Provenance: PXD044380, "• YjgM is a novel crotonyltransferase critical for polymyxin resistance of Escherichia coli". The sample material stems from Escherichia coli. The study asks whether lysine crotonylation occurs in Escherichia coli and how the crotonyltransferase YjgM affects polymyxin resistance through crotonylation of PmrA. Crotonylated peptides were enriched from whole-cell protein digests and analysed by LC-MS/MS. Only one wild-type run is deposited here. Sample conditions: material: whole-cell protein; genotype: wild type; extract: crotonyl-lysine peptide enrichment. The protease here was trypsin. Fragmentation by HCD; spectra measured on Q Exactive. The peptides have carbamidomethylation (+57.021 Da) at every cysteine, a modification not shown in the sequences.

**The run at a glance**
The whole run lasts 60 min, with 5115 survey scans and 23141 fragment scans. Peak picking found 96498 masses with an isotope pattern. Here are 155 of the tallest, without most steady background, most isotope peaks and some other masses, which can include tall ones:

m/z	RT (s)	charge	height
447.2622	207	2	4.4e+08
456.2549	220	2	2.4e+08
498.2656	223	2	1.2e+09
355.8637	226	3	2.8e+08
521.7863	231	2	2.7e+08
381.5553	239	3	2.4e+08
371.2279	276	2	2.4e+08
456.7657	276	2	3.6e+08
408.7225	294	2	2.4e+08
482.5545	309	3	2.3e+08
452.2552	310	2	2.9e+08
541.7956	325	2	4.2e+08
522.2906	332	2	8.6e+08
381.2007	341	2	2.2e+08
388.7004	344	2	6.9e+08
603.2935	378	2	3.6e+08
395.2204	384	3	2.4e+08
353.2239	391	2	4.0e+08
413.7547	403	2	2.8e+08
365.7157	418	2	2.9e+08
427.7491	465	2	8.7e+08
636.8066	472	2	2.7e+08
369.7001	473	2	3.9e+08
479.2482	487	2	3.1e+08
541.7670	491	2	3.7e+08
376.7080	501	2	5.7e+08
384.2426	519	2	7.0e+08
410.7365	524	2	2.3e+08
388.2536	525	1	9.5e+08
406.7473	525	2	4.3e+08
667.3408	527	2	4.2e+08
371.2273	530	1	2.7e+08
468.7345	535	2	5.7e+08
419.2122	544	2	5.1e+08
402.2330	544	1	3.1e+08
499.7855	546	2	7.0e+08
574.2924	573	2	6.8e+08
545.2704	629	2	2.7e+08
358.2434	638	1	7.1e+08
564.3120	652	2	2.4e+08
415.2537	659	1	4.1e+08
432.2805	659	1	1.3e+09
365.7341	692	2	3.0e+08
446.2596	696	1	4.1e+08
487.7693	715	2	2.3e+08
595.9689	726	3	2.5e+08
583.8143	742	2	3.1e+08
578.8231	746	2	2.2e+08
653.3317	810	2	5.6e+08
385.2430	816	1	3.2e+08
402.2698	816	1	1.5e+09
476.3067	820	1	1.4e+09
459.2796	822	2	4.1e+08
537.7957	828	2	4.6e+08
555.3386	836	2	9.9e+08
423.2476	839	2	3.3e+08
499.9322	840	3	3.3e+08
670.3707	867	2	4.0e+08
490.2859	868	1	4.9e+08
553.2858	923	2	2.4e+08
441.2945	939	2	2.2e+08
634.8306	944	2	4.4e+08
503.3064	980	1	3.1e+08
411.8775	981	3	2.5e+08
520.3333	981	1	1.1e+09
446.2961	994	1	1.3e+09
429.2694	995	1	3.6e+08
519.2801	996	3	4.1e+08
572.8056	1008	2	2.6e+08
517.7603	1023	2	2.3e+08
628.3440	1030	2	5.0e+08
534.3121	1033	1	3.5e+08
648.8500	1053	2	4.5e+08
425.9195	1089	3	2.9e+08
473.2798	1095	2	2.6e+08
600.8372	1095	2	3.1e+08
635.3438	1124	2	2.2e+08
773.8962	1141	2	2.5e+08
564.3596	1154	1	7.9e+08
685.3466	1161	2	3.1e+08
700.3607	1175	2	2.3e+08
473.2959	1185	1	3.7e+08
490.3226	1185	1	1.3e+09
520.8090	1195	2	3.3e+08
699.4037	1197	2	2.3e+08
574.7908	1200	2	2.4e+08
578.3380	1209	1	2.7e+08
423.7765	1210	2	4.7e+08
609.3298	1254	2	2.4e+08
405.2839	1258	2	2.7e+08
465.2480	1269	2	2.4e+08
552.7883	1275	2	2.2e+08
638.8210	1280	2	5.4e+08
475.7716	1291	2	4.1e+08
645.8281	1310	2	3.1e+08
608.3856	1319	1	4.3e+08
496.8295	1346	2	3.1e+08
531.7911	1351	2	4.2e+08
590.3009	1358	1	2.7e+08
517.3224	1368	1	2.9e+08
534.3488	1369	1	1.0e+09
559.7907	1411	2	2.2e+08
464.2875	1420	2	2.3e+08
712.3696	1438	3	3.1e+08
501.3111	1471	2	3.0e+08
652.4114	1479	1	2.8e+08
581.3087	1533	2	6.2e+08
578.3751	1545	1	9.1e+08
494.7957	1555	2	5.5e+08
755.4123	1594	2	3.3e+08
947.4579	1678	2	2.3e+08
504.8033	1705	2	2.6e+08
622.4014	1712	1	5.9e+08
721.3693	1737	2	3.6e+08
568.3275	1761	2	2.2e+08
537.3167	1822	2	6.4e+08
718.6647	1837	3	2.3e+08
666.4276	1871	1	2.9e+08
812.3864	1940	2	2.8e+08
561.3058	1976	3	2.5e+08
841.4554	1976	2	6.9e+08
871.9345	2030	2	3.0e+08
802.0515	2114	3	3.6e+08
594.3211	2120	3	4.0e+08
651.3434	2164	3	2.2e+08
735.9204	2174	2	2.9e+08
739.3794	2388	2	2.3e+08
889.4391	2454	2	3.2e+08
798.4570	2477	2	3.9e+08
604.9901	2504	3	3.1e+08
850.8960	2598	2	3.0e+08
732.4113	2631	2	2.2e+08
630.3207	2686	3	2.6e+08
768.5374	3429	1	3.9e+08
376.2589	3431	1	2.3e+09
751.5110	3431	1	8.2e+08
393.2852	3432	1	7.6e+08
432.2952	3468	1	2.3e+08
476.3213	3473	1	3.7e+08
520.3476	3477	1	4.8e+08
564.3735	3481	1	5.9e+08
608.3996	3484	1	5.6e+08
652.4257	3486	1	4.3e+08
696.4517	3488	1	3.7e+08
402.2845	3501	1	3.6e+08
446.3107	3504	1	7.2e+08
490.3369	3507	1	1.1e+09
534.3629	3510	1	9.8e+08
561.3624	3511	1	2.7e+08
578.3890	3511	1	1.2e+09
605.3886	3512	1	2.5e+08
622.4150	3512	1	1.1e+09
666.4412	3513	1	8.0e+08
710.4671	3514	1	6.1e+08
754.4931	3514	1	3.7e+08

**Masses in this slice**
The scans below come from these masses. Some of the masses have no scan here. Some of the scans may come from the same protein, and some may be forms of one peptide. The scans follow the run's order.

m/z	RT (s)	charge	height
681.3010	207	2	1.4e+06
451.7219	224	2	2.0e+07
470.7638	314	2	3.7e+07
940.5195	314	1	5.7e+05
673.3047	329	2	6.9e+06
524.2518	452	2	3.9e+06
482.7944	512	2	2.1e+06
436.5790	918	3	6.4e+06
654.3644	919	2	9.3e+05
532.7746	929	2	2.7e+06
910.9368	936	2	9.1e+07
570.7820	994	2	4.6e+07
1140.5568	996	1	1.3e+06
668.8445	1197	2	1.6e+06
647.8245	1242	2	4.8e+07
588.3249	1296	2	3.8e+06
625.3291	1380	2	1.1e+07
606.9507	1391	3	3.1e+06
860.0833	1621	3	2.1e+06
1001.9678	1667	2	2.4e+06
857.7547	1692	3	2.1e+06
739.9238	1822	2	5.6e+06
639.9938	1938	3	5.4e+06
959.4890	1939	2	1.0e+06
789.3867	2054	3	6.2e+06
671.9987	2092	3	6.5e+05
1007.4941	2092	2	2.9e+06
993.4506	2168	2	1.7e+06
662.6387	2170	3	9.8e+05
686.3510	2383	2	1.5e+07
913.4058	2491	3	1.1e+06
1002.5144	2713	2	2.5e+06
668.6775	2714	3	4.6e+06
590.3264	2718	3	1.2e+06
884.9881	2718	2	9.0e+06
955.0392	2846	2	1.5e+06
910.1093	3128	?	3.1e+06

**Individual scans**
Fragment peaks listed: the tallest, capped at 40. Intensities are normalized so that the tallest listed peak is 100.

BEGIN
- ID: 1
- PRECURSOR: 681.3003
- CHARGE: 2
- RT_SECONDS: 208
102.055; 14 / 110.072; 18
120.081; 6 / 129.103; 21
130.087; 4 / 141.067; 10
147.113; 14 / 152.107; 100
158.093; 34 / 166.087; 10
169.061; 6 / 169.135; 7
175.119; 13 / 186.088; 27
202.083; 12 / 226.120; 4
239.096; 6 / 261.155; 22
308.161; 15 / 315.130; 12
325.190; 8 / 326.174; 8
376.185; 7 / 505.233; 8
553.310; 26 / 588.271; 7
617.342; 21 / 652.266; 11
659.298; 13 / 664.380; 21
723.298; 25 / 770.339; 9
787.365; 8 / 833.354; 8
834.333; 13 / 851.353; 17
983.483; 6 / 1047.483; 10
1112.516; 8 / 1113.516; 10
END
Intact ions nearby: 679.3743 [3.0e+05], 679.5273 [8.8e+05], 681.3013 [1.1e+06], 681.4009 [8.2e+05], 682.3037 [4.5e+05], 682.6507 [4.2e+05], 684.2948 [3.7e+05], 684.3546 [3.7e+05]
Top candidate: NAEK[Crotonyl]QAM[Oxidation]EDNK (90%)
Fragment annotation: {"Imm-E": 102.055, "y1-H2O": 129.103, "y1-NH3": 130.087, "y1": 147.113, "a2": 158.093, "b2-NH3": 169.061, "b2": 186.088, "y2": 261.155, "b3": 315.130, "y3": 376.185, "y4": 505.233, "y5": 652.266, "y6-CH4SO": 659.298, "y6": 723.298, "y7-CH4SO": 787.365, "y7-H2O": 833.354, "y7-NH3": 834.333, "y7": 851.353, "y8-CH4SO": 983.483, "y8": 1047.483}

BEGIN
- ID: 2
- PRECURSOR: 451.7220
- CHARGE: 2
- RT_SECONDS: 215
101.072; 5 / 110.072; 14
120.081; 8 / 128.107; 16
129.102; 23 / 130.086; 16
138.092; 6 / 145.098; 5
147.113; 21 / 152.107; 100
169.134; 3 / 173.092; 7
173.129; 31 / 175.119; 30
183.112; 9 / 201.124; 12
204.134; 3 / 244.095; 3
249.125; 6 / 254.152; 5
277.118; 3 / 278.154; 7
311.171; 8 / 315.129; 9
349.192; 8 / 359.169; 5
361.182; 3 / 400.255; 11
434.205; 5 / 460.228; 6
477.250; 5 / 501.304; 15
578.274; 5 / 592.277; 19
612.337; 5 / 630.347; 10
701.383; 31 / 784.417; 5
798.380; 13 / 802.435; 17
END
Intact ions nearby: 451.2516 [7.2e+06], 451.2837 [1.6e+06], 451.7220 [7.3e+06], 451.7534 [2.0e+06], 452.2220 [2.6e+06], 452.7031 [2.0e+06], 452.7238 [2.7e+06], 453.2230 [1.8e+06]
Top candidate: NK[Crotonyl]DQAMK (99%)
Fragment annotation: {"Imm-Q": 101.072, "y1-H2O": 129.102, "y1-NH3": 130.086, "y1": 147.113, "y2": 278.154, "b2": 311.171, "y3": 349.192, "y4-NH3": 460.228, "y4": 477.250, "y5": 592.277}

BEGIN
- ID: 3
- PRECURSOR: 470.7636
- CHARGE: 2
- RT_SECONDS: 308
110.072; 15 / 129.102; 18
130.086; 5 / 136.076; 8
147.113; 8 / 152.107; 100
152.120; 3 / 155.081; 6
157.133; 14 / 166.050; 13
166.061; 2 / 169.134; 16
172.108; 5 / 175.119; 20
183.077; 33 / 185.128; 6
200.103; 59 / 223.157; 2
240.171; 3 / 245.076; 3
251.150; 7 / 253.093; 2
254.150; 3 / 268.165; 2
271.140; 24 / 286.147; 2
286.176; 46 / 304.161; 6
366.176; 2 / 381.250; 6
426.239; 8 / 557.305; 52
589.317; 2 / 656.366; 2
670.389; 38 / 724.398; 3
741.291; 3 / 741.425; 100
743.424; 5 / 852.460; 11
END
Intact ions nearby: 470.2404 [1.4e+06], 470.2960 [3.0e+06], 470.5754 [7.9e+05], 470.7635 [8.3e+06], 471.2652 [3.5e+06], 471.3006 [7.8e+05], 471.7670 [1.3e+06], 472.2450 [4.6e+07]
Top candidate: AQALGK[Crotonyl]ER (99%)
Fragment annotation: {"internal AL-CO": 157.133, "a2": 172.108, "y1": 175.119, "b2-NH3": 183.077, "internal AL": 185.128, "b2": 200.103, "internal GK[Crotonyl]": 254.150, "b3": 271.140, "y2": 304.161, "y7-H2O++": 426.239, "y4": 557.305, "y5": 670.389, "y6-NH3": 724.398, "y6": 741.425, "y7-NH3": 852.460}

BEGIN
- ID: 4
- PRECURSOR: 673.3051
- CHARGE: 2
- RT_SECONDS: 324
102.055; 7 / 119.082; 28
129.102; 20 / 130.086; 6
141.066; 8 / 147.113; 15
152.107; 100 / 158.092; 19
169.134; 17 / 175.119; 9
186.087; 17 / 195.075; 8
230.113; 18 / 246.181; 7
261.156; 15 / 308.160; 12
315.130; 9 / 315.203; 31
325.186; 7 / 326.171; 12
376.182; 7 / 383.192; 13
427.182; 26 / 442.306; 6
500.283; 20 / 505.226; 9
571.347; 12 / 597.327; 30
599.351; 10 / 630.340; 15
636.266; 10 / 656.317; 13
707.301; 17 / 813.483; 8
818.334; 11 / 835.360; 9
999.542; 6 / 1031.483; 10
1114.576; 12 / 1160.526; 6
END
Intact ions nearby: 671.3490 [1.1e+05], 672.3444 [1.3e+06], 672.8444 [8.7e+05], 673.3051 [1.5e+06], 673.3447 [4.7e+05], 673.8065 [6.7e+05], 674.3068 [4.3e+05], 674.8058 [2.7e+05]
Relative to scan 1, this peptide measures about 15.99 Da lighter. The peaks in common include that scan's b2, b3, y1, y2, y3 and y4. Shifted by that mass: scan 1's y5 to 636.266, y6 to 707.301, y7 to 835.360, y8 to 1031.483.
Top candidate: NAEK[Crotonyl]QAMEDNK (99%)
Fragment annotation: {"Imm-E": 102.055, "y1-H2O": 129.102, "y1-NH3": 130.086, "y1": 147.113, "a2": 158.092, "b2": 186.087, "y2": 261.156, "b3": 315.130, "y3": 376.182, "y4": 505.226, "y5": 636.266, "y6": 707.301, "y7-NH3": 818.334, "y7": 835.360, "y8": 1031.483, "y9": 1160.526}

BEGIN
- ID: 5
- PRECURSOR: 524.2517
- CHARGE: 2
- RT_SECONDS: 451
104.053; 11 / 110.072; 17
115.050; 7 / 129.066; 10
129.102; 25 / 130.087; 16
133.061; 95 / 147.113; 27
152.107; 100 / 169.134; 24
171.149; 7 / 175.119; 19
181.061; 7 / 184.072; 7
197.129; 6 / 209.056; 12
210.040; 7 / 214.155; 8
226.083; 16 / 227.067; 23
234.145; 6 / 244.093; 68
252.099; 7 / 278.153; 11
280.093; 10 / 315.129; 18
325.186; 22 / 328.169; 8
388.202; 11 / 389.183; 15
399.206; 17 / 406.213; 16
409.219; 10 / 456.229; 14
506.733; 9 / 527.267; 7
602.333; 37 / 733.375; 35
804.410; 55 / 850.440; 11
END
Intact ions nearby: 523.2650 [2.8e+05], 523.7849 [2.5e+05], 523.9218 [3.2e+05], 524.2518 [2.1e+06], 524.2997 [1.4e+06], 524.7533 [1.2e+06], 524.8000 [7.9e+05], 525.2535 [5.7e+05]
Top candidate: DQAMK[Crotonyl]QMK (99%)
Fragment annotation: {"Imm-M": 104.053, "y1-H2O": 129.102, "y1-NH3": 130.087, "y1": 147.113, "b2-H2O": 226.083, "b2-NH3": 227.067, "b2": 244.093, "y2": 278.153, "b3": 315.129, "internal K[Crotonyl]Q": 325.186, "internal MK[Crotonyl]": 328.169, "y3-H2O": 388.202, "y3-NH3": 389.183, "internal AMK[Crotonyl]": 399.206, "y3": 406.213, "internal MK[Crotonyl]Q": 456.229, "internal QAMK[Crotonyl]": 527.267, "y4": 602.333, "y5": 733.375, "y6": 804.410}

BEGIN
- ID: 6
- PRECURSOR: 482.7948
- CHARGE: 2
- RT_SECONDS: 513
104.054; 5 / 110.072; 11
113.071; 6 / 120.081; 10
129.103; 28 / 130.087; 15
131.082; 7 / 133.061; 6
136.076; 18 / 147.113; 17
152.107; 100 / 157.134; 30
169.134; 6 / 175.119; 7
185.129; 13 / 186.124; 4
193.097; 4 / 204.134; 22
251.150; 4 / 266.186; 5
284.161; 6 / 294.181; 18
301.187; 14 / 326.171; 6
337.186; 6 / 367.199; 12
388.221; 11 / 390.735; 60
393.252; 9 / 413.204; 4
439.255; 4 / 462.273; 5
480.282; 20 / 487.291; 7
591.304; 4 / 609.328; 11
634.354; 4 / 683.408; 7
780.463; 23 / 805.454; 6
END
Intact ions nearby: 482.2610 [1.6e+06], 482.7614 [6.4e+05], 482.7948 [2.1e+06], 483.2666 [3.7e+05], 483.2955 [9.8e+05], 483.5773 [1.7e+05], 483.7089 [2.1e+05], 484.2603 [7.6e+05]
Top candidate: LAPK[Crotonyl]VSPGK (99%)
Fragment annotation: {"y1-H2O": 129.103, "y1-NH3": 130.087, "y1": 147.113, "a2": 157.134, "b2": 185.129, "y2-H2O": 186.124, "y2": 204.134, "internal PK[Crotonyl]-CO": 266.186, "y3-NH3": 284.161, "internal PK[Crotonyl]": 294.181, "y3": 301.187, "y4": 388.221, "y7++": 390.735, "internal PK[Crotonyl]V": 393.252, "internal PK[Crotonyl]VS": 480.282, "y5": 487.291, "internal PK[Crotonyl]VSPG": 634.354, "y6": 683.408, "y7": 780.463}

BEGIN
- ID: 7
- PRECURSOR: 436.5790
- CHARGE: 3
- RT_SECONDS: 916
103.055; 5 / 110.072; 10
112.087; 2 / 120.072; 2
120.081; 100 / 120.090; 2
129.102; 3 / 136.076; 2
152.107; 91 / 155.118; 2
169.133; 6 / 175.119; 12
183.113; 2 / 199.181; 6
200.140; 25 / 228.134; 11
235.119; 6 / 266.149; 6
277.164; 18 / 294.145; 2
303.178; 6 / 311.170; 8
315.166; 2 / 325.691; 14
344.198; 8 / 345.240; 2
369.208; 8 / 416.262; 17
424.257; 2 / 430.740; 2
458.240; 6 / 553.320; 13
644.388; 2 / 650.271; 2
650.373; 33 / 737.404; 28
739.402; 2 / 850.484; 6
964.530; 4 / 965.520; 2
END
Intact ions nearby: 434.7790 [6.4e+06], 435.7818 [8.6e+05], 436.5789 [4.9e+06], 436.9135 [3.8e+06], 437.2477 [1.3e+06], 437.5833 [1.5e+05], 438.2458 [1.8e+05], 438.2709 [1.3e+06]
Top candidate: FK[Crotonyl]NISPHLQR (99%)
Fragment annotation: {"Imm-H": 110.072, "Imm-R-NH3": 112.087, "Imm-F": 120.081, "y1": 175.119, "internal NI-CO": 200.140, "internal NI": 228.134, "internal PH": 235.119, "y4++": 277.164, "y2": 303.178, "internal K[Crotonyl]N": 311.170, "internal NIS": 315.166, "y5++": 325.691, "b2": 344.198, "y6++": 369.208, "y3": 416.262, "internal K[Crotonyl]NI": 424.257, "b3": 458.240, "y4": 553.320, "y5": 650.373, "y6": 737.404, "y7": 850.484, "y8": 964.530}

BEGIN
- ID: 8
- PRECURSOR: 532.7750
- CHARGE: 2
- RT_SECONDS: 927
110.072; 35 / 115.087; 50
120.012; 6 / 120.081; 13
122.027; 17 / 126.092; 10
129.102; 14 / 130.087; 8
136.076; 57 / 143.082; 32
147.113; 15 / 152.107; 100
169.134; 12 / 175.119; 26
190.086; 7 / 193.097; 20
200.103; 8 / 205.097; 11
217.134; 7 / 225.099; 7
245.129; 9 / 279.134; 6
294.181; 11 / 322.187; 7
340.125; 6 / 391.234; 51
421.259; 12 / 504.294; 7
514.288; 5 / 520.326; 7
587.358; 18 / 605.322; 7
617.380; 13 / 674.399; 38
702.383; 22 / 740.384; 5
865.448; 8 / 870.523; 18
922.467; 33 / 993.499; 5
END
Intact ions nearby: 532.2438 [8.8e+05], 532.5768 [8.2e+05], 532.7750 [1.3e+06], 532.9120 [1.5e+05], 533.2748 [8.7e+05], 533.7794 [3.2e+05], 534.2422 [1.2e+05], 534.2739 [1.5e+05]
Top candidate: AAGYDK[Crotonyl]PFK (99%)
Fragment annotation: {"a2": 115.087, "Imm-F": 120.081, "y1-H2O": 129.102, "y1-NH3": 130.087, "Imm-Y": 136.076, "b2": 143.082, "y1": 147.113, "b3": 200.103, "internal PF-CO": 217.134, "internal PF": 245.129, "y2": 294.181, "y3": 391.234, "y4": 587.358, "y5": 702.383, "y6": 865.448, "y7": 922.467, "y8": 993.499}

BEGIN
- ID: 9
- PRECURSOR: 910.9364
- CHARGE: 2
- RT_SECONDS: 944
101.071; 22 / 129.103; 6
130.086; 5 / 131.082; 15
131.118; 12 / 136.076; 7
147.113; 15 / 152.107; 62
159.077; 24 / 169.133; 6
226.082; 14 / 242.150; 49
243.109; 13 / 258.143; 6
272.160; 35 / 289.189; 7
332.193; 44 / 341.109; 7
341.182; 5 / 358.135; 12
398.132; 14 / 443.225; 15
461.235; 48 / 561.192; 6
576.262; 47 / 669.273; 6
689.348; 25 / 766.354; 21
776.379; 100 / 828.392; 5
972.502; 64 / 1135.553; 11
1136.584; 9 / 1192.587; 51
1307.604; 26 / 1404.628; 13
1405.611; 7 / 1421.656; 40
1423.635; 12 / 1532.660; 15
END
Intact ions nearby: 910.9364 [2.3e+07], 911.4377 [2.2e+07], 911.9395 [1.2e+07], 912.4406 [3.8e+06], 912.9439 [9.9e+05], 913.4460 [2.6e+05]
Top candidate: not identified

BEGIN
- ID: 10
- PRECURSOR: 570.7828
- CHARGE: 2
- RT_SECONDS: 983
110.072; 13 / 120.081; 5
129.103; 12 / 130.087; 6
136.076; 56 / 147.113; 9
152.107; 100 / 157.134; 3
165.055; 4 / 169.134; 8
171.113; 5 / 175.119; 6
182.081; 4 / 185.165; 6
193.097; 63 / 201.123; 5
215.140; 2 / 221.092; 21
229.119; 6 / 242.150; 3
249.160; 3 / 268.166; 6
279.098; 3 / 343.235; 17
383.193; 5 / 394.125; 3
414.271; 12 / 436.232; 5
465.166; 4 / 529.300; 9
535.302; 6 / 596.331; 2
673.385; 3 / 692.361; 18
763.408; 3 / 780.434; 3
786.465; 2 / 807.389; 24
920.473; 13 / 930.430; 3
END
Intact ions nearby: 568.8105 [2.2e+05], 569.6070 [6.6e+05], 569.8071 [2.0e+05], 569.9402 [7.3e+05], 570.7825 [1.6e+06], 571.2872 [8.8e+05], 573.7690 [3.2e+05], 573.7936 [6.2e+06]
Top candidate: GYLDYDAK[Crotonyl]K (99%)
Fragment annotation: {"y1-H2O": 129.103, "y1-NH3": 130.087, "Imm-Y": 136.076, "y1": 147.113, "a2": 193.097, "internal LD-CO": 201.123, "b2": 221.092, "internal LD": 229.119, "internal AK[Crotonyl]": 268.166, "internal DY": 279.098, "y2": 343.235, "internal DAK[Crotonyl]": 383.193, "internal DYD": 394.125, "y3": 414.271, "y4": 529.300, "y5": 692.361, "y6": 807.389, "y7": 920.473}

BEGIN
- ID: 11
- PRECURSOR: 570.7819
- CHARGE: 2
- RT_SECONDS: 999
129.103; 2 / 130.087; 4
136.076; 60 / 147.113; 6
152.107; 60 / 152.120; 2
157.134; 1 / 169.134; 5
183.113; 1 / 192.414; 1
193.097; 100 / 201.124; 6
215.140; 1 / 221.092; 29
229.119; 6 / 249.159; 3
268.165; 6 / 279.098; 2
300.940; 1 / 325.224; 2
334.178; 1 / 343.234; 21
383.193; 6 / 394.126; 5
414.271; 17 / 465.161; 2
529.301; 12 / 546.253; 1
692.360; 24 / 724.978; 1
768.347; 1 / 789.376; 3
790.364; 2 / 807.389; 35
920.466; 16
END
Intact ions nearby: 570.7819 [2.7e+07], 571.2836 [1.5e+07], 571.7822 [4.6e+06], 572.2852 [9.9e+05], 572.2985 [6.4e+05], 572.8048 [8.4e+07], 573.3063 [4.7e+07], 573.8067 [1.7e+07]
Same precursor as scan 10 and at about the same time. Shared peaks include that scan's b2, y1, y2, y3, y4, y5, y6 and y7.
Top candidate: GYLDYDAK[Crotonyl]K (99%)
Fragment annotation: {"y1-H2O": 129.103, "y1-NH3": 130.087, "Imm-Y": 136.076, "y1": 147.113, "a2": 193.097, "internal LD-CO": 201.124, "b2": 221.092, "internal LD": 229.119, "internal AK[Crotonyl]": 268.165, "internal DY": 279.098, "y2-H2O": 325.224, "b3": 334.178, "y2": 343.234, "internal DAK[Crotonyl]": 383.193, "internal DYD": 394.126, "y3": 414.271, "internal DYDA": 465.161, "y4": 529.301, "internal YDAK[Crotonyl]": 546.253, "y5": 692.360, "y6-H2O": 789.376, "y6-NH3": 790.364, "y6": 807.389, "y7": 920.466}

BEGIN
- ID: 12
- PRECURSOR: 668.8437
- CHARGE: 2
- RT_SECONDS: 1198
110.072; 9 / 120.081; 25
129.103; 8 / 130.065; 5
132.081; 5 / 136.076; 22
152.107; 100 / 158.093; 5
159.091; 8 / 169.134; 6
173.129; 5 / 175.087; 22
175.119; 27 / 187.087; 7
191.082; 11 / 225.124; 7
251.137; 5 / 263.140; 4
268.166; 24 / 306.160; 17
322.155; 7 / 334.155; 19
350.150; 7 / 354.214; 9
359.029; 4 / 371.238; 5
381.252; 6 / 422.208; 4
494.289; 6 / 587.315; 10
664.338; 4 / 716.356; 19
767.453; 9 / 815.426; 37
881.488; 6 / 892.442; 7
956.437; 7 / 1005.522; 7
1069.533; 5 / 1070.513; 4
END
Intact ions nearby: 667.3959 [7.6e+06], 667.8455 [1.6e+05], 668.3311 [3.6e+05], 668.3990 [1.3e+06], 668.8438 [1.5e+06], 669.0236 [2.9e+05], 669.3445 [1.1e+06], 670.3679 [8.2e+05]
Top candidate: AK[Crotonyl]LYELEM[Oxidation]QK (90%)
Fragment annotation: {"y1-H2O": 129.103, "Imm-Y": 136.076, "b2-NH3": 251.137, "b2": 268.166, "b3": 381.252, "y3": 422.208, "y5": 664.338, "y7-CH4SO": 892.442, "y7": 956.437, "y8": 1069.533}

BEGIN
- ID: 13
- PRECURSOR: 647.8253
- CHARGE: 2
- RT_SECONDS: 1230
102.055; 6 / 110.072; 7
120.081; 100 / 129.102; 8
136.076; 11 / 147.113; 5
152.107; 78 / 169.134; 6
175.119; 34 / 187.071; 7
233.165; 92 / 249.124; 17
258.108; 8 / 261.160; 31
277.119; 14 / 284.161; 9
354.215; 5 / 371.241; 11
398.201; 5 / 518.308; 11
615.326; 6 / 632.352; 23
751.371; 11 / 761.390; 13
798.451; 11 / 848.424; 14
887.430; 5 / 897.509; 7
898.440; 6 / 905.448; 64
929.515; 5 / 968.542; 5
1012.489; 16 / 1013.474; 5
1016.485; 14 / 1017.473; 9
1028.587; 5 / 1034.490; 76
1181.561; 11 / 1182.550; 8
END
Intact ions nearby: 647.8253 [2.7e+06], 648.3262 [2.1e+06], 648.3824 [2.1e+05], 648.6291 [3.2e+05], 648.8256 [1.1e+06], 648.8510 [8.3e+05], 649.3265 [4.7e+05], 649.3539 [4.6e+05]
Top candidate: LFEGSENFK[Crotonyl]R (99%)
Fragment annotation: {"Imm-E": 102.055, "Imm-F": 120.081, "y1": 175.119, "internal EG": 187.071, "a2": 233.165, "internal FE-CO": 249.124, "b2": 261.160, "internal FE": 277.119, "y2-NH3": 354.215, "y2": 371.241, "y3": 518.308, "y4-NH3": 615.326, "y4": 632.352, "y5": 761.390, "y6": 848.424, "y7-H2O": 887.430, "y7": 905.448, "y8-H2O": 1016.485, "y8-NH3": 1017.473, "y8": 1034.490, "y9": 1181.561}

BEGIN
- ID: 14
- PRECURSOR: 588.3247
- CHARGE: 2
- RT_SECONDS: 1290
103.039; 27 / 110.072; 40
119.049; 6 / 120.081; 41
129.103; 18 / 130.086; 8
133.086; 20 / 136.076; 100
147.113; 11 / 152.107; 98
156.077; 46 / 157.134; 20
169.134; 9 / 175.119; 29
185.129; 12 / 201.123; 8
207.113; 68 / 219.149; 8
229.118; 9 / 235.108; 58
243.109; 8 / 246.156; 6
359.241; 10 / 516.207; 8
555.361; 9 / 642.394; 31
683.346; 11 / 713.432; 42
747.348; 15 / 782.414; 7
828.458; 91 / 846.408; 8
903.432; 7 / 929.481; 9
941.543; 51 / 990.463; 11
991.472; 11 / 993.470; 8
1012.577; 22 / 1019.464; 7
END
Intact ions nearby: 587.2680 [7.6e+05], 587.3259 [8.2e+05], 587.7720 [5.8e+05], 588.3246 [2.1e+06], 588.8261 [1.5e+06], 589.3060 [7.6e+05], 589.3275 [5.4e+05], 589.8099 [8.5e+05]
Top candidate: YAIDASK[Crotonyl]IAR (99%)
Fragment annotation: {"Imm-Y": 136.076, "internal AI-CO": 157.134, "y1": 175.119, "internal AI": 185.129, "internal ID-CO": 201.123, "a2": 207.113, "internal ID": 229.118, "b2": 235.108, "y2": 246.156, "y3": 359.241, "y4": 555.361, "y5": 642.394, "y6": 713.432, "y7": 828.458, "y8": 941.543, "y9": 1012.577}

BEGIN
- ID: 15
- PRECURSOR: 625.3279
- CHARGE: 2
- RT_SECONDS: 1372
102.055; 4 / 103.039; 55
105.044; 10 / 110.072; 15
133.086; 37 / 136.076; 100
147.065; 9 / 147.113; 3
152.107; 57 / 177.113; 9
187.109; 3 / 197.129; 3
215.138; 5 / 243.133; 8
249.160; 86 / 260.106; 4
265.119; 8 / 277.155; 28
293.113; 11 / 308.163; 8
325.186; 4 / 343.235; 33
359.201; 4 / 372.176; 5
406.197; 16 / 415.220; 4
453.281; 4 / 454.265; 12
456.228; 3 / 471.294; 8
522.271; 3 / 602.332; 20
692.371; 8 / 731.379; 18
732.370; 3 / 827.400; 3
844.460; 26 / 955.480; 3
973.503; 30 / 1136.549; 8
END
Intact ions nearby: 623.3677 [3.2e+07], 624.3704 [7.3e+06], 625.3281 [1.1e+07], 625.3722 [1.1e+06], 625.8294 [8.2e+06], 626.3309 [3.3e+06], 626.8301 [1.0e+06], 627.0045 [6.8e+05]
Top candidate: LYELEMQK[Crotonyl]K (90%); alternatively LYELEMQKK[Crotonyl] (10%)
The peaks do not settle the modification site.
Fragment annotation for the leading candidate: {"Imm-E": 102.055, "Imm-Y": 136.076, "y1": 147.113, "internal EL-CO": 215.138, "internal EL": 243.133, "a2": 249.160, "internal MQ": 260.106, "internal YE-CO": 265.119, "b2": 277.155, "internal YE": 293.113, "internal QK[Crotonyl]": 325.186, "y2": 343.235, "internal ELE": 372.176, "b3": 406.197, "y3-H2O": 453.281, "y3-NH3": 454.265, "internal MQK[Crotonyl]": 456.228, "y3": 471.294, "y4": 602.332, "y5": 731.379, "y6": 844.460, "y7": 973.503}

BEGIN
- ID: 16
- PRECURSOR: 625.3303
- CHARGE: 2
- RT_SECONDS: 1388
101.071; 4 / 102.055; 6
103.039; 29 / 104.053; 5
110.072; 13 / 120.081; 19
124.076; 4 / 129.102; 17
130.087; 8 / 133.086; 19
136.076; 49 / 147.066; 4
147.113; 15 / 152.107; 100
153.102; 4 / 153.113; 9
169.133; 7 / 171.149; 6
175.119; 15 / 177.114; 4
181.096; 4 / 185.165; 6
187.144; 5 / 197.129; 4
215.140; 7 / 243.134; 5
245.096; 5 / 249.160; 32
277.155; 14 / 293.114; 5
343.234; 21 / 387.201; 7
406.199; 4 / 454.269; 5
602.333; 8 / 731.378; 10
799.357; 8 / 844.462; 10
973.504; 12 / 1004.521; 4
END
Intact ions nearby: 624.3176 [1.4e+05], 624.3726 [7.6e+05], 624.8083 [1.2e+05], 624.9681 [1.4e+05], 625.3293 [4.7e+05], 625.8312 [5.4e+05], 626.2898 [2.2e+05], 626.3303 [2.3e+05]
Same precursor as scan 15 and at about the same time. The peaks in common include that scan's b2, b3, y1, y2, y4, y5, y6 and y7.
Top candidate: LYELEMQK[Crotonyl]K (99%)
Fragment annotation: {"Imm-Q": 101.071, "Imm-E": 102.055, "Imm-M": 104.053, "y1-H2O": 129.102, "y1-NH3": 130.087, "Imm-Y": 136.076, "y1": 147.113, "a2": 249.160, "b2": 277.155, "y2": 343.234, "b3": 406.199, "y3-NH3": 454.269, "y4": 602.333, "y5": 731.378, "y6": 844.462, "y7": 973.504}

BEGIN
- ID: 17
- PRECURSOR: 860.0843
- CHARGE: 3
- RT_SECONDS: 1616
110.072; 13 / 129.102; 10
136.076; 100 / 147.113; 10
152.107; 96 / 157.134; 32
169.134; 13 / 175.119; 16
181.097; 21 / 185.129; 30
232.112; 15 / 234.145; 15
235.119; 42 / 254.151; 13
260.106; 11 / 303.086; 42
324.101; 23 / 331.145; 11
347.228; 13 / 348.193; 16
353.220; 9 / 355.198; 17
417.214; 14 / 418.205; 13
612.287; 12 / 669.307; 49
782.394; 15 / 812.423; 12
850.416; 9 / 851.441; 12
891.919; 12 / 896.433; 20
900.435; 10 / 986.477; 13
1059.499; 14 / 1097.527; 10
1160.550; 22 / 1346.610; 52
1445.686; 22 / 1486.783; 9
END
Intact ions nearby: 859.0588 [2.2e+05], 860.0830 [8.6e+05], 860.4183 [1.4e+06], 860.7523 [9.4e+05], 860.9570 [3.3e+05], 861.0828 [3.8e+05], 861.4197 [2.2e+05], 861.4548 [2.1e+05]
Top candidate: ALYCVATTGK[Crotonyl]VGETYNIGGHNER (99%)
Fragment annotation: {"Imm-H": 110.072, "Imm-Y": 136.076, "a2": 157.134, "y1": 175.119, "b2": 185.129, "internal CV-CO": 232.112, "internal GK[Crotonyl]": 254.151, "internal CV": 260.106, "internal YC": 324.101, "internal CVA": 331.145, "b3": 348.193, "internal GK[Crotonyl]V": 353.220, "internal TGK[Crotonyl]": 355.198, "y3": 418.205, "y5": 612.287, "y6": 669.307, "y7": 782.394, "y16-NH3++": 891.919, "y8": 896.433, "y16++": 900.435, "y18++": 986.477, "y9": 1059.499, "y10": 1160.550, "y12": 1346.610, "y13": 1445.686}

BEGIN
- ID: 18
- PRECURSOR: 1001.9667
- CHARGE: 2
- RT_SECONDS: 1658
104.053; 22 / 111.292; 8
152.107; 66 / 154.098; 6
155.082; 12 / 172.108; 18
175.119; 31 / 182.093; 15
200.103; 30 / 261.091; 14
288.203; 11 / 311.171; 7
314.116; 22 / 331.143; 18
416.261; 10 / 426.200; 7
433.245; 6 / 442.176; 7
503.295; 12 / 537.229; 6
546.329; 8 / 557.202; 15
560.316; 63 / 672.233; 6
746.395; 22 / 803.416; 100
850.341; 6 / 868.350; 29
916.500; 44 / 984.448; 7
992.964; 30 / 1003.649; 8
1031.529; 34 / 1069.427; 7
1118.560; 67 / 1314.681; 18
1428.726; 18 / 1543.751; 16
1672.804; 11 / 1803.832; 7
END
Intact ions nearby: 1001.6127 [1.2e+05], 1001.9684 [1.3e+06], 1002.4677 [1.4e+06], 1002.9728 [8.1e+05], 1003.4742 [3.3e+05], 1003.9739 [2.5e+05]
Top candidate: QAMEDNK[Crotonyl]SDIGWGSQIR (99%)
Fragment annotation: {"Imm-M": 104.053, "a2": 172.108, "y1": 175.119, "b2-H2O": 182.093, "b2": 200.103, "internal ME": 261.091, "y2": 288.203, "internal NK[Crotonyl]": 311.171, "b3-NH3": 314.116, "b3": 331.143, "y3": 416.261, "internal DNK[Crotonyl]": 426.200, "b4-H2O": 442.176, "y4": 503.295, "b5-H2O": 557.202, "y5": 560.316, "b6-NH3": 672.233, "y6": 746.395, "y7": 803.416, "b7-NH3": 868.350, "y8": 916.500, "precursor-H2O++": 992.964, "y9": 1031.529, "b9-H2O": 1069.427, "y10": 1118.560, "y11": 1314.681, "y12": 1428.726, "y13": 1543.751, "y14": 1672.804, "y15": 1803.832}

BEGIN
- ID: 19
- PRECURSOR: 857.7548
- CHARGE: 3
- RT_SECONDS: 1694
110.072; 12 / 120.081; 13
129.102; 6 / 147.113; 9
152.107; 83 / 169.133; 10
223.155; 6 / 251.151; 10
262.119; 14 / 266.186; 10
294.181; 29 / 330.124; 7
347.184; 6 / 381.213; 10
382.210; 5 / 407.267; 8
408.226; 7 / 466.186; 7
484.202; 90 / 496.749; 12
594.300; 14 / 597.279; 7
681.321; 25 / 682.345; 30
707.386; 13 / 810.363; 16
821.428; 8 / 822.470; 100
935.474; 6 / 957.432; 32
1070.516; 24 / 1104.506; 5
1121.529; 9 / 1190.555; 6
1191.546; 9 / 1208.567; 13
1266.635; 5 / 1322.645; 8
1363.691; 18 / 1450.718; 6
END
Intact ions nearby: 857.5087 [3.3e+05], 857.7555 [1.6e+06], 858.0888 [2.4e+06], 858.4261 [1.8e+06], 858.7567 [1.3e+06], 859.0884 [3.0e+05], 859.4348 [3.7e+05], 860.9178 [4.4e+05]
Top candidate: HLNTQLNNGESPK[Crotonyl]LFEGSENFK (90%)
Fragment annotation: {"Imm-H": 110.072, "Imm-F": 120.081, "y1-H2O": 129.102, "y1": 147.113, "a2": 223.155, "b2": 251.151, "internal NF": 262.119, "y2": 294.181, "b3-H2O": 347.184, "internal SPK[Crotonyl]": 381.213, "internal PK[Crotonyl]L": 407.267, "y3": 408.226, "b9++": 496.749, "b5": 594.300, "y6": 681.321, "y11++": 682.345, "b6": 707.386, "y7": 810.363, "b7": 821.428, "b8": 935.474, "y8": 957.432, "y9": 1070.516, "b10-NH3": 1104.506, "b10": 1121.529, "b11-H2O": 1190.555, "b11-NH3": 1191.546, "b11": 1208.567, "y10": 1266.635, "y11": 1363.691, "y12": 1450.718}

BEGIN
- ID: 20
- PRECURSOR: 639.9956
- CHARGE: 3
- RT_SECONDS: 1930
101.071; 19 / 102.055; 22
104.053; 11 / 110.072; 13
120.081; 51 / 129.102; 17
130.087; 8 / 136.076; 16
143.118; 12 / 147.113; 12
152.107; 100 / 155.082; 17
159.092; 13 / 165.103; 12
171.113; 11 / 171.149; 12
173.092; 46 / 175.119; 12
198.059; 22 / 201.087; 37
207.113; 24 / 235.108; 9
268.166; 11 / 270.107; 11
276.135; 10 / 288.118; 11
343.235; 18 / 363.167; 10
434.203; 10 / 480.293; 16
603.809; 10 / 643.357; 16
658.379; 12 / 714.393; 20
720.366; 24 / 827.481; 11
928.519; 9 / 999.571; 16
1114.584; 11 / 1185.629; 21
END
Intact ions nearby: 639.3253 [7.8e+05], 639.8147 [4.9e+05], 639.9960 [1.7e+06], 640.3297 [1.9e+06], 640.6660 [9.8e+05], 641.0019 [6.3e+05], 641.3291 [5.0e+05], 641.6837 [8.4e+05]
Top candidate: AESFQAVADATLAYHK[Crotonyl]K (99%)
Fragment annotation: {"Imm-Q": 101.071, "Imm-E": 102.055, "Imm-H": 110.072, "Imm-F": 120.081, "y1-H2O": 129.102, "y1-NH3": 130.087, "Imm-Y": 136.076, "internal AV-CO": 143.118, "y1": 147.113, "internal AV": 171.113, "a2": 173.092, "b2": 201.087, "internal SF-CO": 207.113, "internal SF": 235.108, "b3-H2O": 270.107, "internal FQ": 276.135, "b3": 288.118, "y2": 343.235, "internal SFQ": 363.167, "internal SFQA": 434.203, "y3": 480.293, "y4": 643.357, "y5": 714.393, "y6": 827.481, "y7": 928.519, "y8": 999.571, "y9": 1114.584, "y10": 1185.629}

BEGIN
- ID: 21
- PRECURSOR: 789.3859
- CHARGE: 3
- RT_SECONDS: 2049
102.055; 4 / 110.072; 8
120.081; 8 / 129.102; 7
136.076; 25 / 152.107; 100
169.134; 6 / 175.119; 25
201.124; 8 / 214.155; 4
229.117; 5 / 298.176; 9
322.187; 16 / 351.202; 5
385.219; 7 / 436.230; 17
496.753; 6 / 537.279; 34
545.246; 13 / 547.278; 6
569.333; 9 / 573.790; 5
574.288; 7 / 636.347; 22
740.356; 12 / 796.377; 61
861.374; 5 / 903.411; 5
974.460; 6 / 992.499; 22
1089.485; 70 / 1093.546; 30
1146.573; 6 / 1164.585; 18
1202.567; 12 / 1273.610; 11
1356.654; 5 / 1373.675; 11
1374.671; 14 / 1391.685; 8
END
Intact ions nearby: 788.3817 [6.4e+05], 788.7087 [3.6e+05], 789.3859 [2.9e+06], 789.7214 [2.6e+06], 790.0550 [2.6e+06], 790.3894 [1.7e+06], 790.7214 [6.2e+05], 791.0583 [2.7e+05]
Top candidate: IDRPEEYADIATK[Crotonyl]CVTNFR (99%)
Fragment annotation: {"Imm-E": 102.055, "Imm-F": 120.081, "Imm-Y": 136.076, "y1": 175.119, "a2": 201.124, "b2": 229.117, "internal TK[Crotonyl]": 298.176, "y2": 322.187, "b3": 385.219, "y3": 436.230, "y7++": 496.753, "y4": 537.279, "b9++": 545.246, "y8++": 547.278, "y9-H2O++": 573.790, "y9-NH3++": 574.288, "y5": 636.347, "b6": 740.356, "y6": 796.377, "b8": 974.460, "y7": 992.499, "b9": 1089.485, "y8": 1093.546, "y9-H2O": 1146.573, "y9": 1164.585, "b10": 1202.567, "b11": 1273.610, "b12-H2O": 1356.654}

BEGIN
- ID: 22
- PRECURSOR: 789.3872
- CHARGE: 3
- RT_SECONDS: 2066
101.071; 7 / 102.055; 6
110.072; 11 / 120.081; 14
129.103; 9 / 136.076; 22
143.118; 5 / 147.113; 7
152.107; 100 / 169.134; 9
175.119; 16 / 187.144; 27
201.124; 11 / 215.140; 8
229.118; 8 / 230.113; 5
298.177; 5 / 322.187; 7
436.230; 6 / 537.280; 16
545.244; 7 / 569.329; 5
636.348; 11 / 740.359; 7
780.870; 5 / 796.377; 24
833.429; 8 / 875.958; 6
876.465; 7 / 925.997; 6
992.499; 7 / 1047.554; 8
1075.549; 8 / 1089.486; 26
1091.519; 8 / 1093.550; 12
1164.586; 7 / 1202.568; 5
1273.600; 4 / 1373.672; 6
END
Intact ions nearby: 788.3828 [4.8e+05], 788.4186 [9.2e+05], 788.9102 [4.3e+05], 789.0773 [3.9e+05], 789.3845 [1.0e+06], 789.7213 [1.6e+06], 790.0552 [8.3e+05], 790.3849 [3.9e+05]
Same precursor as scan 21 and at about the same time. The peaks in common include that scan's y2, y3, y4, y5, y6, y7, y8 and y9.
Top candidate: IDRPEEYADIATK[Crotonyl]CVTNFR (99%)
Fragment annotation: {"Imm-E": 102.055, "Imm-F": 120.081, "Imm-Y": 136.076, "y1": 175.119, "a2": 201.124, "b2": 229.118, "internal TK[Crotonyl]": 298.177, "y2": 322.187, "y3": 436.230, "y4": 537.280, "b9++": 545.244, "y5": 636.348, "b6": 740.359, "y6": 796.377, "y7": 992.499, "b9": 1089.486, "y8": 1093.550, "y9": 1164.586, "b10": 1202.568, "b11": 1273.600}

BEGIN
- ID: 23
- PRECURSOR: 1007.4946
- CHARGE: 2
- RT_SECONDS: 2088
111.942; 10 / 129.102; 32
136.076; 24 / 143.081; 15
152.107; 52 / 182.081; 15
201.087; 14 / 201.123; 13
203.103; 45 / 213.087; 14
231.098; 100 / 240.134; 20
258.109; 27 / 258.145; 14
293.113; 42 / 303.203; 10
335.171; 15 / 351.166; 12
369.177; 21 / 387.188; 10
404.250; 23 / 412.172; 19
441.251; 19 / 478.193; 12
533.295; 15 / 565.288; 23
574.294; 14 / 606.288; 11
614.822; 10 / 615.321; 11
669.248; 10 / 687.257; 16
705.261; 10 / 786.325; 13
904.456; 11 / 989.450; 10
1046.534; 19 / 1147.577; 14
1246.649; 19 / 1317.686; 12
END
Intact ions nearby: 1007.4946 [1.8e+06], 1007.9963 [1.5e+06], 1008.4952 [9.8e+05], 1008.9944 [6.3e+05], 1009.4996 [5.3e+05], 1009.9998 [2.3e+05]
Top candidate: AAGYDKPFK[Crotonyl]TVAEGVTEY (90%)
Fragment annotation: {"Imm-Y": 136.076, "b2": 143.081, "y1": 182.081, "internal GVT-H2O": 240.134, "internal AEG": 258.109, "internal GVT": 258.145, "y2-H2O": 293.113, "internal EGVT": 387.188, "y3": 412.172, "internal PFK[Crotonyl]": 441.251, "b5": 478.193, "b10-H2O++": 565.288, "b10++": 574.294, "b6": 606.288, "b11-H2O++": 614.822, "b11-H2O++ 13C": 615.321, "b9": 1046.534, "b10": 1147.577, "b11": 1246.649, "b12": 1317.686}

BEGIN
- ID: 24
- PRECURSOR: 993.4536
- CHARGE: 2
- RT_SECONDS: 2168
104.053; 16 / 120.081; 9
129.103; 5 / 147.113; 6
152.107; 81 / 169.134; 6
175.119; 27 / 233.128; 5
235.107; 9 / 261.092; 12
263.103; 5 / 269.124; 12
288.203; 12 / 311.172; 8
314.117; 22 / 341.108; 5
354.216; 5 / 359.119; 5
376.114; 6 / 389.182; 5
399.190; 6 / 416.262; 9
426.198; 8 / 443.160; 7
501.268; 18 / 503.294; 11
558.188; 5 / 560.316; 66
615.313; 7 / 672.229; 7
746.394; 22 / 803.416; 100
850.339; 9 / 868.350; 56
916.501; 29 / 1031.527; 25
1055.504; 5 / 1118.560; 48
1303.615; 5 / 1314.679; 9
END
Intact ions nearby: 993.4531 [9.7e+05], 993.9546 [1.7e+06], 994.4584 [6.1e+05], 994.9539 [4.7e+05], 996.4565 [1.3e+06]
Against scan 18, this peptide measures about 17.03 Da lighter. The peaks in common include scan 18's y4, y5, y6, y7, y8, y9, y10 and y11. Shifted by that mass: scan 18's b3 to 314.117.
Top candidate: [Gln->pyro-Glu]-QAMEDNK[Crotonyl]SDIGWGSQIR (99%)
Fragment annotation: {"Imm-M": 104.053, "y1": 175.119, "internal ME": 261.092, "y2": 288.203, "internal NK[Crotonyl]": 311.172, "b3": 314.117, "internal EDN-H2O": 341.108, "internal EDN": 359.119, "internal MED": 376.114, "internal K[Crotonyl]SD": 399.190, "y3": 416.262, "internal DNK[Crotonyl]": 426.198, "b4": 443.160, "y4": 503.294, "b5": 558.188, "y5": 560.316, "b6": 672.229, "y6": 746.394, "y7": 803.416, "b7-H2O": 850.339, "b7": 868.350, "y8": 916.501, "y9": 1031.527, "y10": 1118.560, "y11": 1314.679}

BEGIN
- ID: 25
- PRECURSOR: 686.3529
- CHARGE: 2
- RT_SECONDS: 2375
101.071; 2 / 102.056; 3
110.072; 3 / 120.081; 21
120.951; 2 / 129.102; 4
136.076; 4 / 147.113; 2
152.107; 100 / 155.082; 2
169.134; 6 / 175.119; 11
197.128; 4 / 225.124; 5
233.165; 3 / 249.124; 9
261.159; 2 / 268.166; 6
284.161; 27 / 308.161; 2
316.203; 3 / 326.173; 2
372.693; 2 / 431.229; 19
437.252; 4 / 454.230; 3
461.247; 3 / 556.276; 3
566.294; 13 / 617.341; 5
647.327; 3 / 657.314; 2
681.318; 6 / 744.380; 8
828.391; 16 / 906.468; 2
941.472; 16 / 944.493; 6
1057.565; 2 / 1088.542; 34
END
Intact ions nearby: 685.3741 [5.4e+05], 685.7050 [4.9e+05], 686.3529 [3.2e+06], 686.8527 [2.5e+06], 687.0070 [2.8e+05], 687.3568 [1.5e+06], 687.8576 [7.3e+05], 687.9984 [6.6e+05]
Top candidate: SK[Crotonyl]FLFDEYVR (90%)
Fragment annotation: {"Imm-E": 102.056, "Imm-F": 120.081, "Imm-Y": 136.076, "y1": 175.119, "internal FL-CO": 233.165, "internal FL": 261.159, "b2": 284.161, "b3": 431.229, "y3": 437.252, "y4": 566.294, "y5": 681.318, "y6": 828.391, "y7": 941.472, "y8": 1088.542}

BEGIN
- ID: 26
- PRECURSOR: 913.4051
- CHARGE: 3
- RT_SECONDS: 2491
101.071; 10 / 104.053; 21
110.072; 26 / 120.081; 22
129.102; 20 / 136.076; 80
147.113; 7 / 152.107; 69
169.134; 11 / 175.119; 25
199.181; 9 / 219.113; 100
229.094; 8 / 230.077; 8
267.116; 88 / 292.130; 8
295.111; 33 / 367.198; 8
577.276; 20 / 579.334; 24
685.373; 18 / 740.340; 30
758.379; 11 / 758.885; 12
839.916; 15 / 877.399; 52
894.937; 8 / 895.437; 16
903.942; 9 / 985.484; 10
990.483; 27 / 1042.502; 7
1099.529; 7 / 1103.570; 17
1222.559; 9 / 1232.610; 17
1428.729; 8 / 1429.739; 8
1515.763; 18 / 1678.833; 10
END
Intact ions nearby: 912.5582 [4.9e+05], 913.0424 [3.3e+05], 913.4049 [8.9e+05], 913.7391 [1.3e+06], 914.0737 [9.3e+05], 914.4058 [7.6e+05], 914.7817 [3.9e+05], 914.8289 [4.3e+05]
Top candidate: YMMDNNYQYSK[Crotonyl]ELLHYCLER (99%)
Fragment annotation: {"Imm-Q": 101.071, "Imm-M": 104.053, "Imm-H": 110.072, "Imm-Y": 136.076, "y1": 175.119, "internal NN": 229.094, "internal DN": 230.077, "a2": 267.116, "internal YQ": 292.130, "b2": 295.111, "y4": 577.276, "y5": 740.340, "y11++": 758.379, "y11++ 13C": 758.885, "y12++": 839.916, "y6": 877.399, "y13-H2O++": 894.937, "y13-NH3++": 895.437, "y13++": 903.942, "y14++": 985.484, "y7": 990.483, "y15++": 1042.502, "y16++": 1099.529, "y8": 1103.570, "y18++": 1222.559, "y9": 1232.610, "y10": 1428.729, "y10 13C": 1429.739, "y11": 1515.763, "y12": 1678.833}

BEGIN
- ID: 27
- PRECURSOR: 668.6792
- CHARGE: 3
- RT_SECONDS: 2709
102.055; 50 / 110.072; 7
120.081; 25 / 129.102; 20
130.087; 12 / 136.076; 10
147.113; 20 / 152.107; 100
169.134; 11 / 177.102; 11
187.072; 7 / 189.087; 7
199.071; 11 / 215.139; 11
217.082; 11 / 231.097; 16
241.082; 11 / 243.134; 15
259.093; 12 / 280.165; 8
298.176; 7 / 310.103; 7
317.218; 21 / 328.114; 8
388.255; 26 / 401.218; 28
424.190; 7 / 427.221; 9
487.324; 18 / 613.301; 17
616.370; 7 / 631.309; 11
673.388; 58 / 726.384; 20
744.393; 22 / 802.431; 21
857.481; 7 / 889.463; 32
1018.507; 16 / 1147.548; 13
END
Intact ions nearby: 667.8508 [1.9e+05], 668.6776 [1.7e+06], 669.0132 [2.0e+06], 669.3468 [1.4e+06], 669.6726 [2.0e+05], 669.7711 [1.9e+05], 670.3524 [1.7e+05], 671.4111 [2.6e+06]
Top candidate: GFK[Crotonyl]TEIIEESEGEVAGIK (99%)
Fragment annotation: {"Imm-E": 102.055, "Imm-F": 120.081, "y1-H2O": 129.102, "y1-NH3": 130.087, "y1": 147.113, "a2": 177.102, "internal EG": 187.072, "internal ES-CO": 189.087, "internal ES-H2O": 199.071, "internal EI-CO": 215.139, "internal ES": 217.082, "internal TE": 231.097, "internal EE-H2O": 241.082, "internal EI": 243.134, "internal EE": 259.093, "internal K[Crotonyl]T-H2O": 280.165, "internal K[Crotonyl]T": 298.176, "y3": 317.218, "y4": 388.255, "b3": 401.218, "internal K[Crotonyl]TE": 427.221, "y5": 487.324, "b5-H2O": 613.301, "y6": 616.370, "b5": 631.309, "y7": 673.388, "b6-H2O": 726.384, "b6": 744.393, "y8": 802.431, "b7": 857.481, "y9": 889.463, "y10": 1018.507, "y11": 1147.548}

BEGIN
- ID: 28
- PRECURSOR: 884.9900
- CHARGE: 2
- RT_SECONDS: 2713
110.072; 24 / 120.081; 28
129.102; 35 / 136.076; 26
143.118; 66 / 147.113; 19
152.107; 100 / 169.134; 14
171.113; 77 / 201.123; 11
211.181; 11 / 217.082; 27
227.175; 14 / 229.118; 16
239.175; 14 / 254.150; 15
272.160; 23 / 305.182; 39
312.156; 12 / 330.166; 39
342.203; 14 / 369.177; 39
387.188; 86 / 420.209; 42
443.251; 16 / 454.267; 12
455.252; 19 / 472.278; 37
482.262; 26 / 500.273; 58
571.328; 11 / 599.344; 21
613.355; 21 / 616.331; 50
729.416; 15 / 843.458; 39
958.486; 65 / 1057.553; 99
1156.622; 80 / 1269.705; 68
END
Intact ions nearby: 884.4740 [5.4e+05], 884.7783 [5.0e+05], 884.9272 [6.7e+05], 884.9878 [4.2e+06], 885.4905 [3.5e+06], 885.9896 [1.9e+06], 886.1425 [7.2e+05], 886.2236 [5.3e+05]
Top candidate: GITDILVVDNLK[Crotonyl]DGTK (99%)
Fragment annotation: {"y1-H2O": 129.102, "a2": 143.118, "y1": 147.113, "b2": 171.113, "internal DI-CO": 201.123, "internal TD": 217.082, "internal IL": 227.175, "internal DI": 229.118, "b3-H2O": 254.150, "b3": 272.160, "y3": 305.182, "internal K[Crotonyl]D": 312.156, "internal ITD": 330.166, "internal DIL": 342.203, "b4-H2O": 369.177, "b4": 387.188, "y4": 420.209, "internal ITDI": 443.251, "a5": 472.278, "b5-H2O": 482.262, "b5": 500.273, "b6": 613.355, "y5": 616.331, "y6": 729.416, "y7": 843.458, "y8": 958.486, "y9": 1057.553, "y10": 1156.622, "y11": 1269.705}

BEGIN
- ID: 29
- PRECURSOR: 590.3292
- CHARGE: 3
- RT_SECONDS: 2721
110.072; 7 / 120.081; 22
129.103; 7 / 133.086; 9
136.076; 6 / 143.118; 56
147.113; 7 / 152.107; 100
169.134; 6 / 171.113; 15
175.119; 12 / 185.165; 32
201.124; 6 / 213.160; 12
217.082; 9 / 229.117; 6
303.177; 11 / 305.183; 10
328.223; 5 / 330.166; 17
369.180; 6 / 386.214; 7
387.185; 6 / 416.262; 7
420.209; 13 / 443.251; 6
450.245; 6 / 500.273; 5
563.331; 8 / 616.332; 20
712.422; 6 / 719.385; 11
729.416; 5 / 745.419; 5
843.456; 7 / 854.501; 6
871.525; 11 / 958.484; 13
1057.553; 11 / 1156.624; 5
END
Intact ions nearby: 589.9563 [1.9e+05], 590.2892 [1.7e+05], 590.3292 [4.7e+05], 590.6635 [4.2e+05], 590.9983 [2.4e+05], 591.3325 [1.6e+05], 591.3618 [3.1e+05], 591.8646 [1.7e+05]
The same neutral mass as scan 28, in a different charge state and at about the same time. Shared peaks include scan 28's y3, y4, y5, y6, y7, y8, y9 and y10.
Top candidate: GITDILVVDNLK[Crotonyl]DGTK (99%)
Fragment annotation: {"y1-H2O": 129.103, "a2": 143.118, "y1": 147.113, "b2": 171.113, "y3": 305.183, "internal ITD": 330.166, "b4-H2O": 369.180, "b4": 387.185, "y4": 420.209, "internal ITDI": 443.251, "b5": 500.273, "y5": 616.332, "b7": 712.422, "y6": 729.416, "y7": 843.456, "y8": 958.484, "y9": 1057.553, "y10": 1156.624}

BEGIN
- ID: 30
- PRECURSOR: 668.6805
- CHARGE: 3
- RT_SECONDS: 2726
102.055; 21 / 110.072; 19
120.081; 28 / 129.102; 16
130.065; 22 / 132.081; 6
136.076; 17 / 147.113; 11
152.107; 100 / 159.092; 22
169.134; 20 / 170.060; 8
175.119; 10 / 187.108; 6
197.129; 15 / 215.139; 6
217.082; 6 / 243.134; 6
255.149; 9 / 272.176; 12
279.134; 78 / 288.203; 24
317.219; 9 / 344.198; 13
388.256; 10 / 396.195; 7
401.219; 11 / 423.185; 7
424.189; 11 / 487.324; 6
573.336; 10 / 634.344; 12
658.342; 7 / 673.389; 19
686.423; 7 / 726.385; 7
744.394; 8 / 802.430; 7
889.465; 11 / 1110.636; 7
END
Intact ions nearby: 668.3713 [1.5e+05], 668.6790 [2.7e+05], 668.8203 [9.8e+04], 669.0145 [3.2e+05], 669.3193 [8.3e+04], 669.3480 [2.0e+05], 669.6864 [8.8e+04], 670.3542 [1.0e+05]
Same precursor as scan 27 and at about the same time. Recurring here: scan 27's b6, y1, y3, y4, y5, y7, y8 and y9.
Top candidate: GFK[Crotonyl]TEIIEESEGEVAGIK (99%)
Fragment annotation: {"Imm-E": 102.055, "Imm-F": 120.081, "y1-H2O": 129.102, "y1": 147.113, "y3": 317.219, "y4": 388.256, "b3": 401.219, "y5": 487.324, "y7": 673.389, "b6-H2O": 726.385, "b6": 744.394, "y8": 802.430, "y9": 889.465}

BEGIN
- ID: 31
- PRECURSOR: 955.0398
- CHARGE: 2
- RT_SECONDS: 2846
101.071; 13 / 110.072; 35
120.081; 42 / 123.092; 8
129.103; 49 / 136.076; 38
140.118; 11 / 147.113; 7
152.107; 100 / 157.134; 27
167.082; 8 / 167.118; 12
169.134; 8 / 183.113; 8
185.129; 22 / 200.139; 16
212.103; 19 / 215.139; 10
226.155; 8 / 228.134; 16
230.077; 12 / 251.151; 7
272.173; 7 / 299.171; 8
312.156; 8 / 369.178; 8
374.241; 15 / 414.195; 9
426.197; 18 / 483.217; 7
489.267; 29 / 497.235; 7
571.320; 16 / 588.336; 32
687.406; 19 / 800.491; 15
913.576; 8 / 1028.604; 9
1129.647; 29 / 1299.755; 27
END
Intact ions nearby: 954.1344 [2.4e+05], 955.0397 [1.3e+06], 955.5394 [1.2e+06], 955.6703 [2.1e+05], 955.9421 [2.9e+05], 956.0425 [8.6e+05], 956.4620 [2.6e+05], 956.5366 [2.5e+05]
Top candidate: ALNDK[Crotonyl]GITDILVVDNLK (99%)
Fragment annotation: {"y1-H2O": 129.103, "y1": 147.113, "a2": 157.134, "b2-H2O": 167.118, "b2": 185.129, "b3": 299.171, "internal DK[Crotonyl]G": 369.178, "y3": 374.241, "b4": 414.195, "internal NDK[Crotonyl]": 426.197, "y4": 489.267, "y5": 588.336, "y6": 687.406, "y7": 800.491, "y8": 913.576, "y9": 1028.604, "y10": 1129.647, "y12": 1299.755}

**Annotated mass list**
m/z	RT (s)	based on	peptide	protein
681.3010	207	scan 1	NAEK[Crotonyl]QAM[Oxidation]EDNK	prfB
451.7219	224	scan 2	NK[Crotonyl]DQAMK	prfB
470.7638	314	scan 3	AQALGK[Crotonyl]ER	prfB
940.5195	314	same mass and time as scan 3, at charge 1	AQALGK[Crotonyl]ER	prfB
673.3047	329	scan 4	NAEK[Crotonyl]QAMEDNK	prfB
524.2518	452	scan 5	DQAMK[Crotonyl]QMK	prfB
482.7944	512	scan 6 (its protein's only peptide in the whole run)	LAPK[Crotonyl]VSPGK	cdsA (rests on one peptide)
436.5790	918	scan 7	FK[Crotonyl]NISPHLQR	ycfP
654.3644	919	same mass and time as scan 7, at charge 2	FK[Crotonyl]NISPHLQR	ycfP
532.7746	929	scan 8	AAGYDK[Crotonyl]PFK	hldD
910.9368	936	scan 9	not assigned	-
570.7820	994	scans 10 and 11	GYLDYDAK[Crotonyl]K	prfB
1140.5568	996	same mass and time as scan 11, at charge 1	GYLDYDAK[Crotonyl]K	prfB
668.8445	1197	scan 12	AK[Crotonyl]LYELEM[Oxidation]QK	prfB
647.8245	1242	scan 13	LFEGSENFK[Crotonyl]R	hldD
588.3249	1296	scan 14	YAIDASK[Crotonyl]IAR	rffG
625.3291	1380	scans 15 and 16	LYELEMQK[Crotonyl]K	prfB
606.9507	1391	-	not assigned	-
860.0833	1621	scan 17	ALYCVATTGK[Crotonyl]VGETYNIGGHNER	rffG
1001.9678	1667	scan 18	QAMEDNK[Crotonyl]SDIGWGSQIR	prfB
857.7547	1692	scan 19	HLNTQLNNGESPK[Crotonyl]LFEGSENFK	hldD
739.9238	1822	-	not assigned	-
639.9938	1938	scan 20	AESFQAVADATLAYHK[Crotonyl]K	hldD
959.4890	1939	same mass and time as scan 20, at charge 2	AESFQAVADATLAYHK[Crotonyl]K	hldD
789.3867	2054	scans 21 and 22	IDRPEEYADIATK[Crotonyl]CVTNFR	ycfP
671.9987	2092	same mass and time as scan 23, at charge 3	AAGYDKPFK[Crotonyl]TVAEGVTEY	hldD
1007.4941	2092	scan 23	AAGYDKPFK[Crotonyl]TVAEGVTEY	hldD
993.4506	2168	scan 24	[Gln->pyro-Glu]-QAMEDNK[Crotonyl]SDIGWGSQIR	prfB
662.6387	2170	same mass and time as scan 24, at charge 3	[Gln->pyro-Glu]-QAMEDNK[Crotonyl]SDIGWGSQIR	prfB
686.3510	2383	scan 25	SK[Crotonyl]FLFDEYVR	hldD
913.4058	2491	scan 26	YMMDNNYQYSK[Crotonyl]ELLHYCLER	hldD
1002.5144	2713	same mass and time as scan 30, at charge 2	GFK[Crotonyl]TEIIEESEGEVAGIK	prfB
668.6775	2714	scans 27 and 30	GFK[Crotonyl]TEIIEESEGEVAGIK	prfB
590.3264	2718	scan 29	GITDILVVDNLK[Crotonyl]DGTK	hldD
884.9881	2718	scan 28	GITDILVVDNLK[Crotonyl]DGTK	hldD
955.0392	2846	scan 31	ALNDK[Crotonyl]GITDILVVDNLK	hldD
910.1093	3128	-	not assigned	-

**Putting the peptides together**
- Scans 1, 2, 3, 4, 5, 10, 11, 12, 15, 16, 18, 24, 27 and 30: 9 peptides of Peptide chain release factor 2 (prfB, P66024). These scans cover residues 23-31, 53-60, 160-177 and 283-324 of its 365 residues.
- Scans 7, 21 and 22: 2 peptides of UPF0227 protein YcfP (ycfP, P0A8E3). These scans cover residues 102-120 and 163-172 of its 180 residues.
- Scans 8, 13, 19, 20, 23, 25, 26, 28, 29 and 31: 9 peptides of ADP-L-glycero-D-manno-heptose-6-epimerase (hldD, P67911). These scans cover residues 18-38, 88-107, 143-152, 187-209, 240-256 and 285-302 of its 310 residues.
- Scans 14 and 17: 2 peptides of dTDP-glucose 4,6-dehydratase 2 (rffG, P27830). These scans cover residues 235-257 and 301-310 of its 355 residues.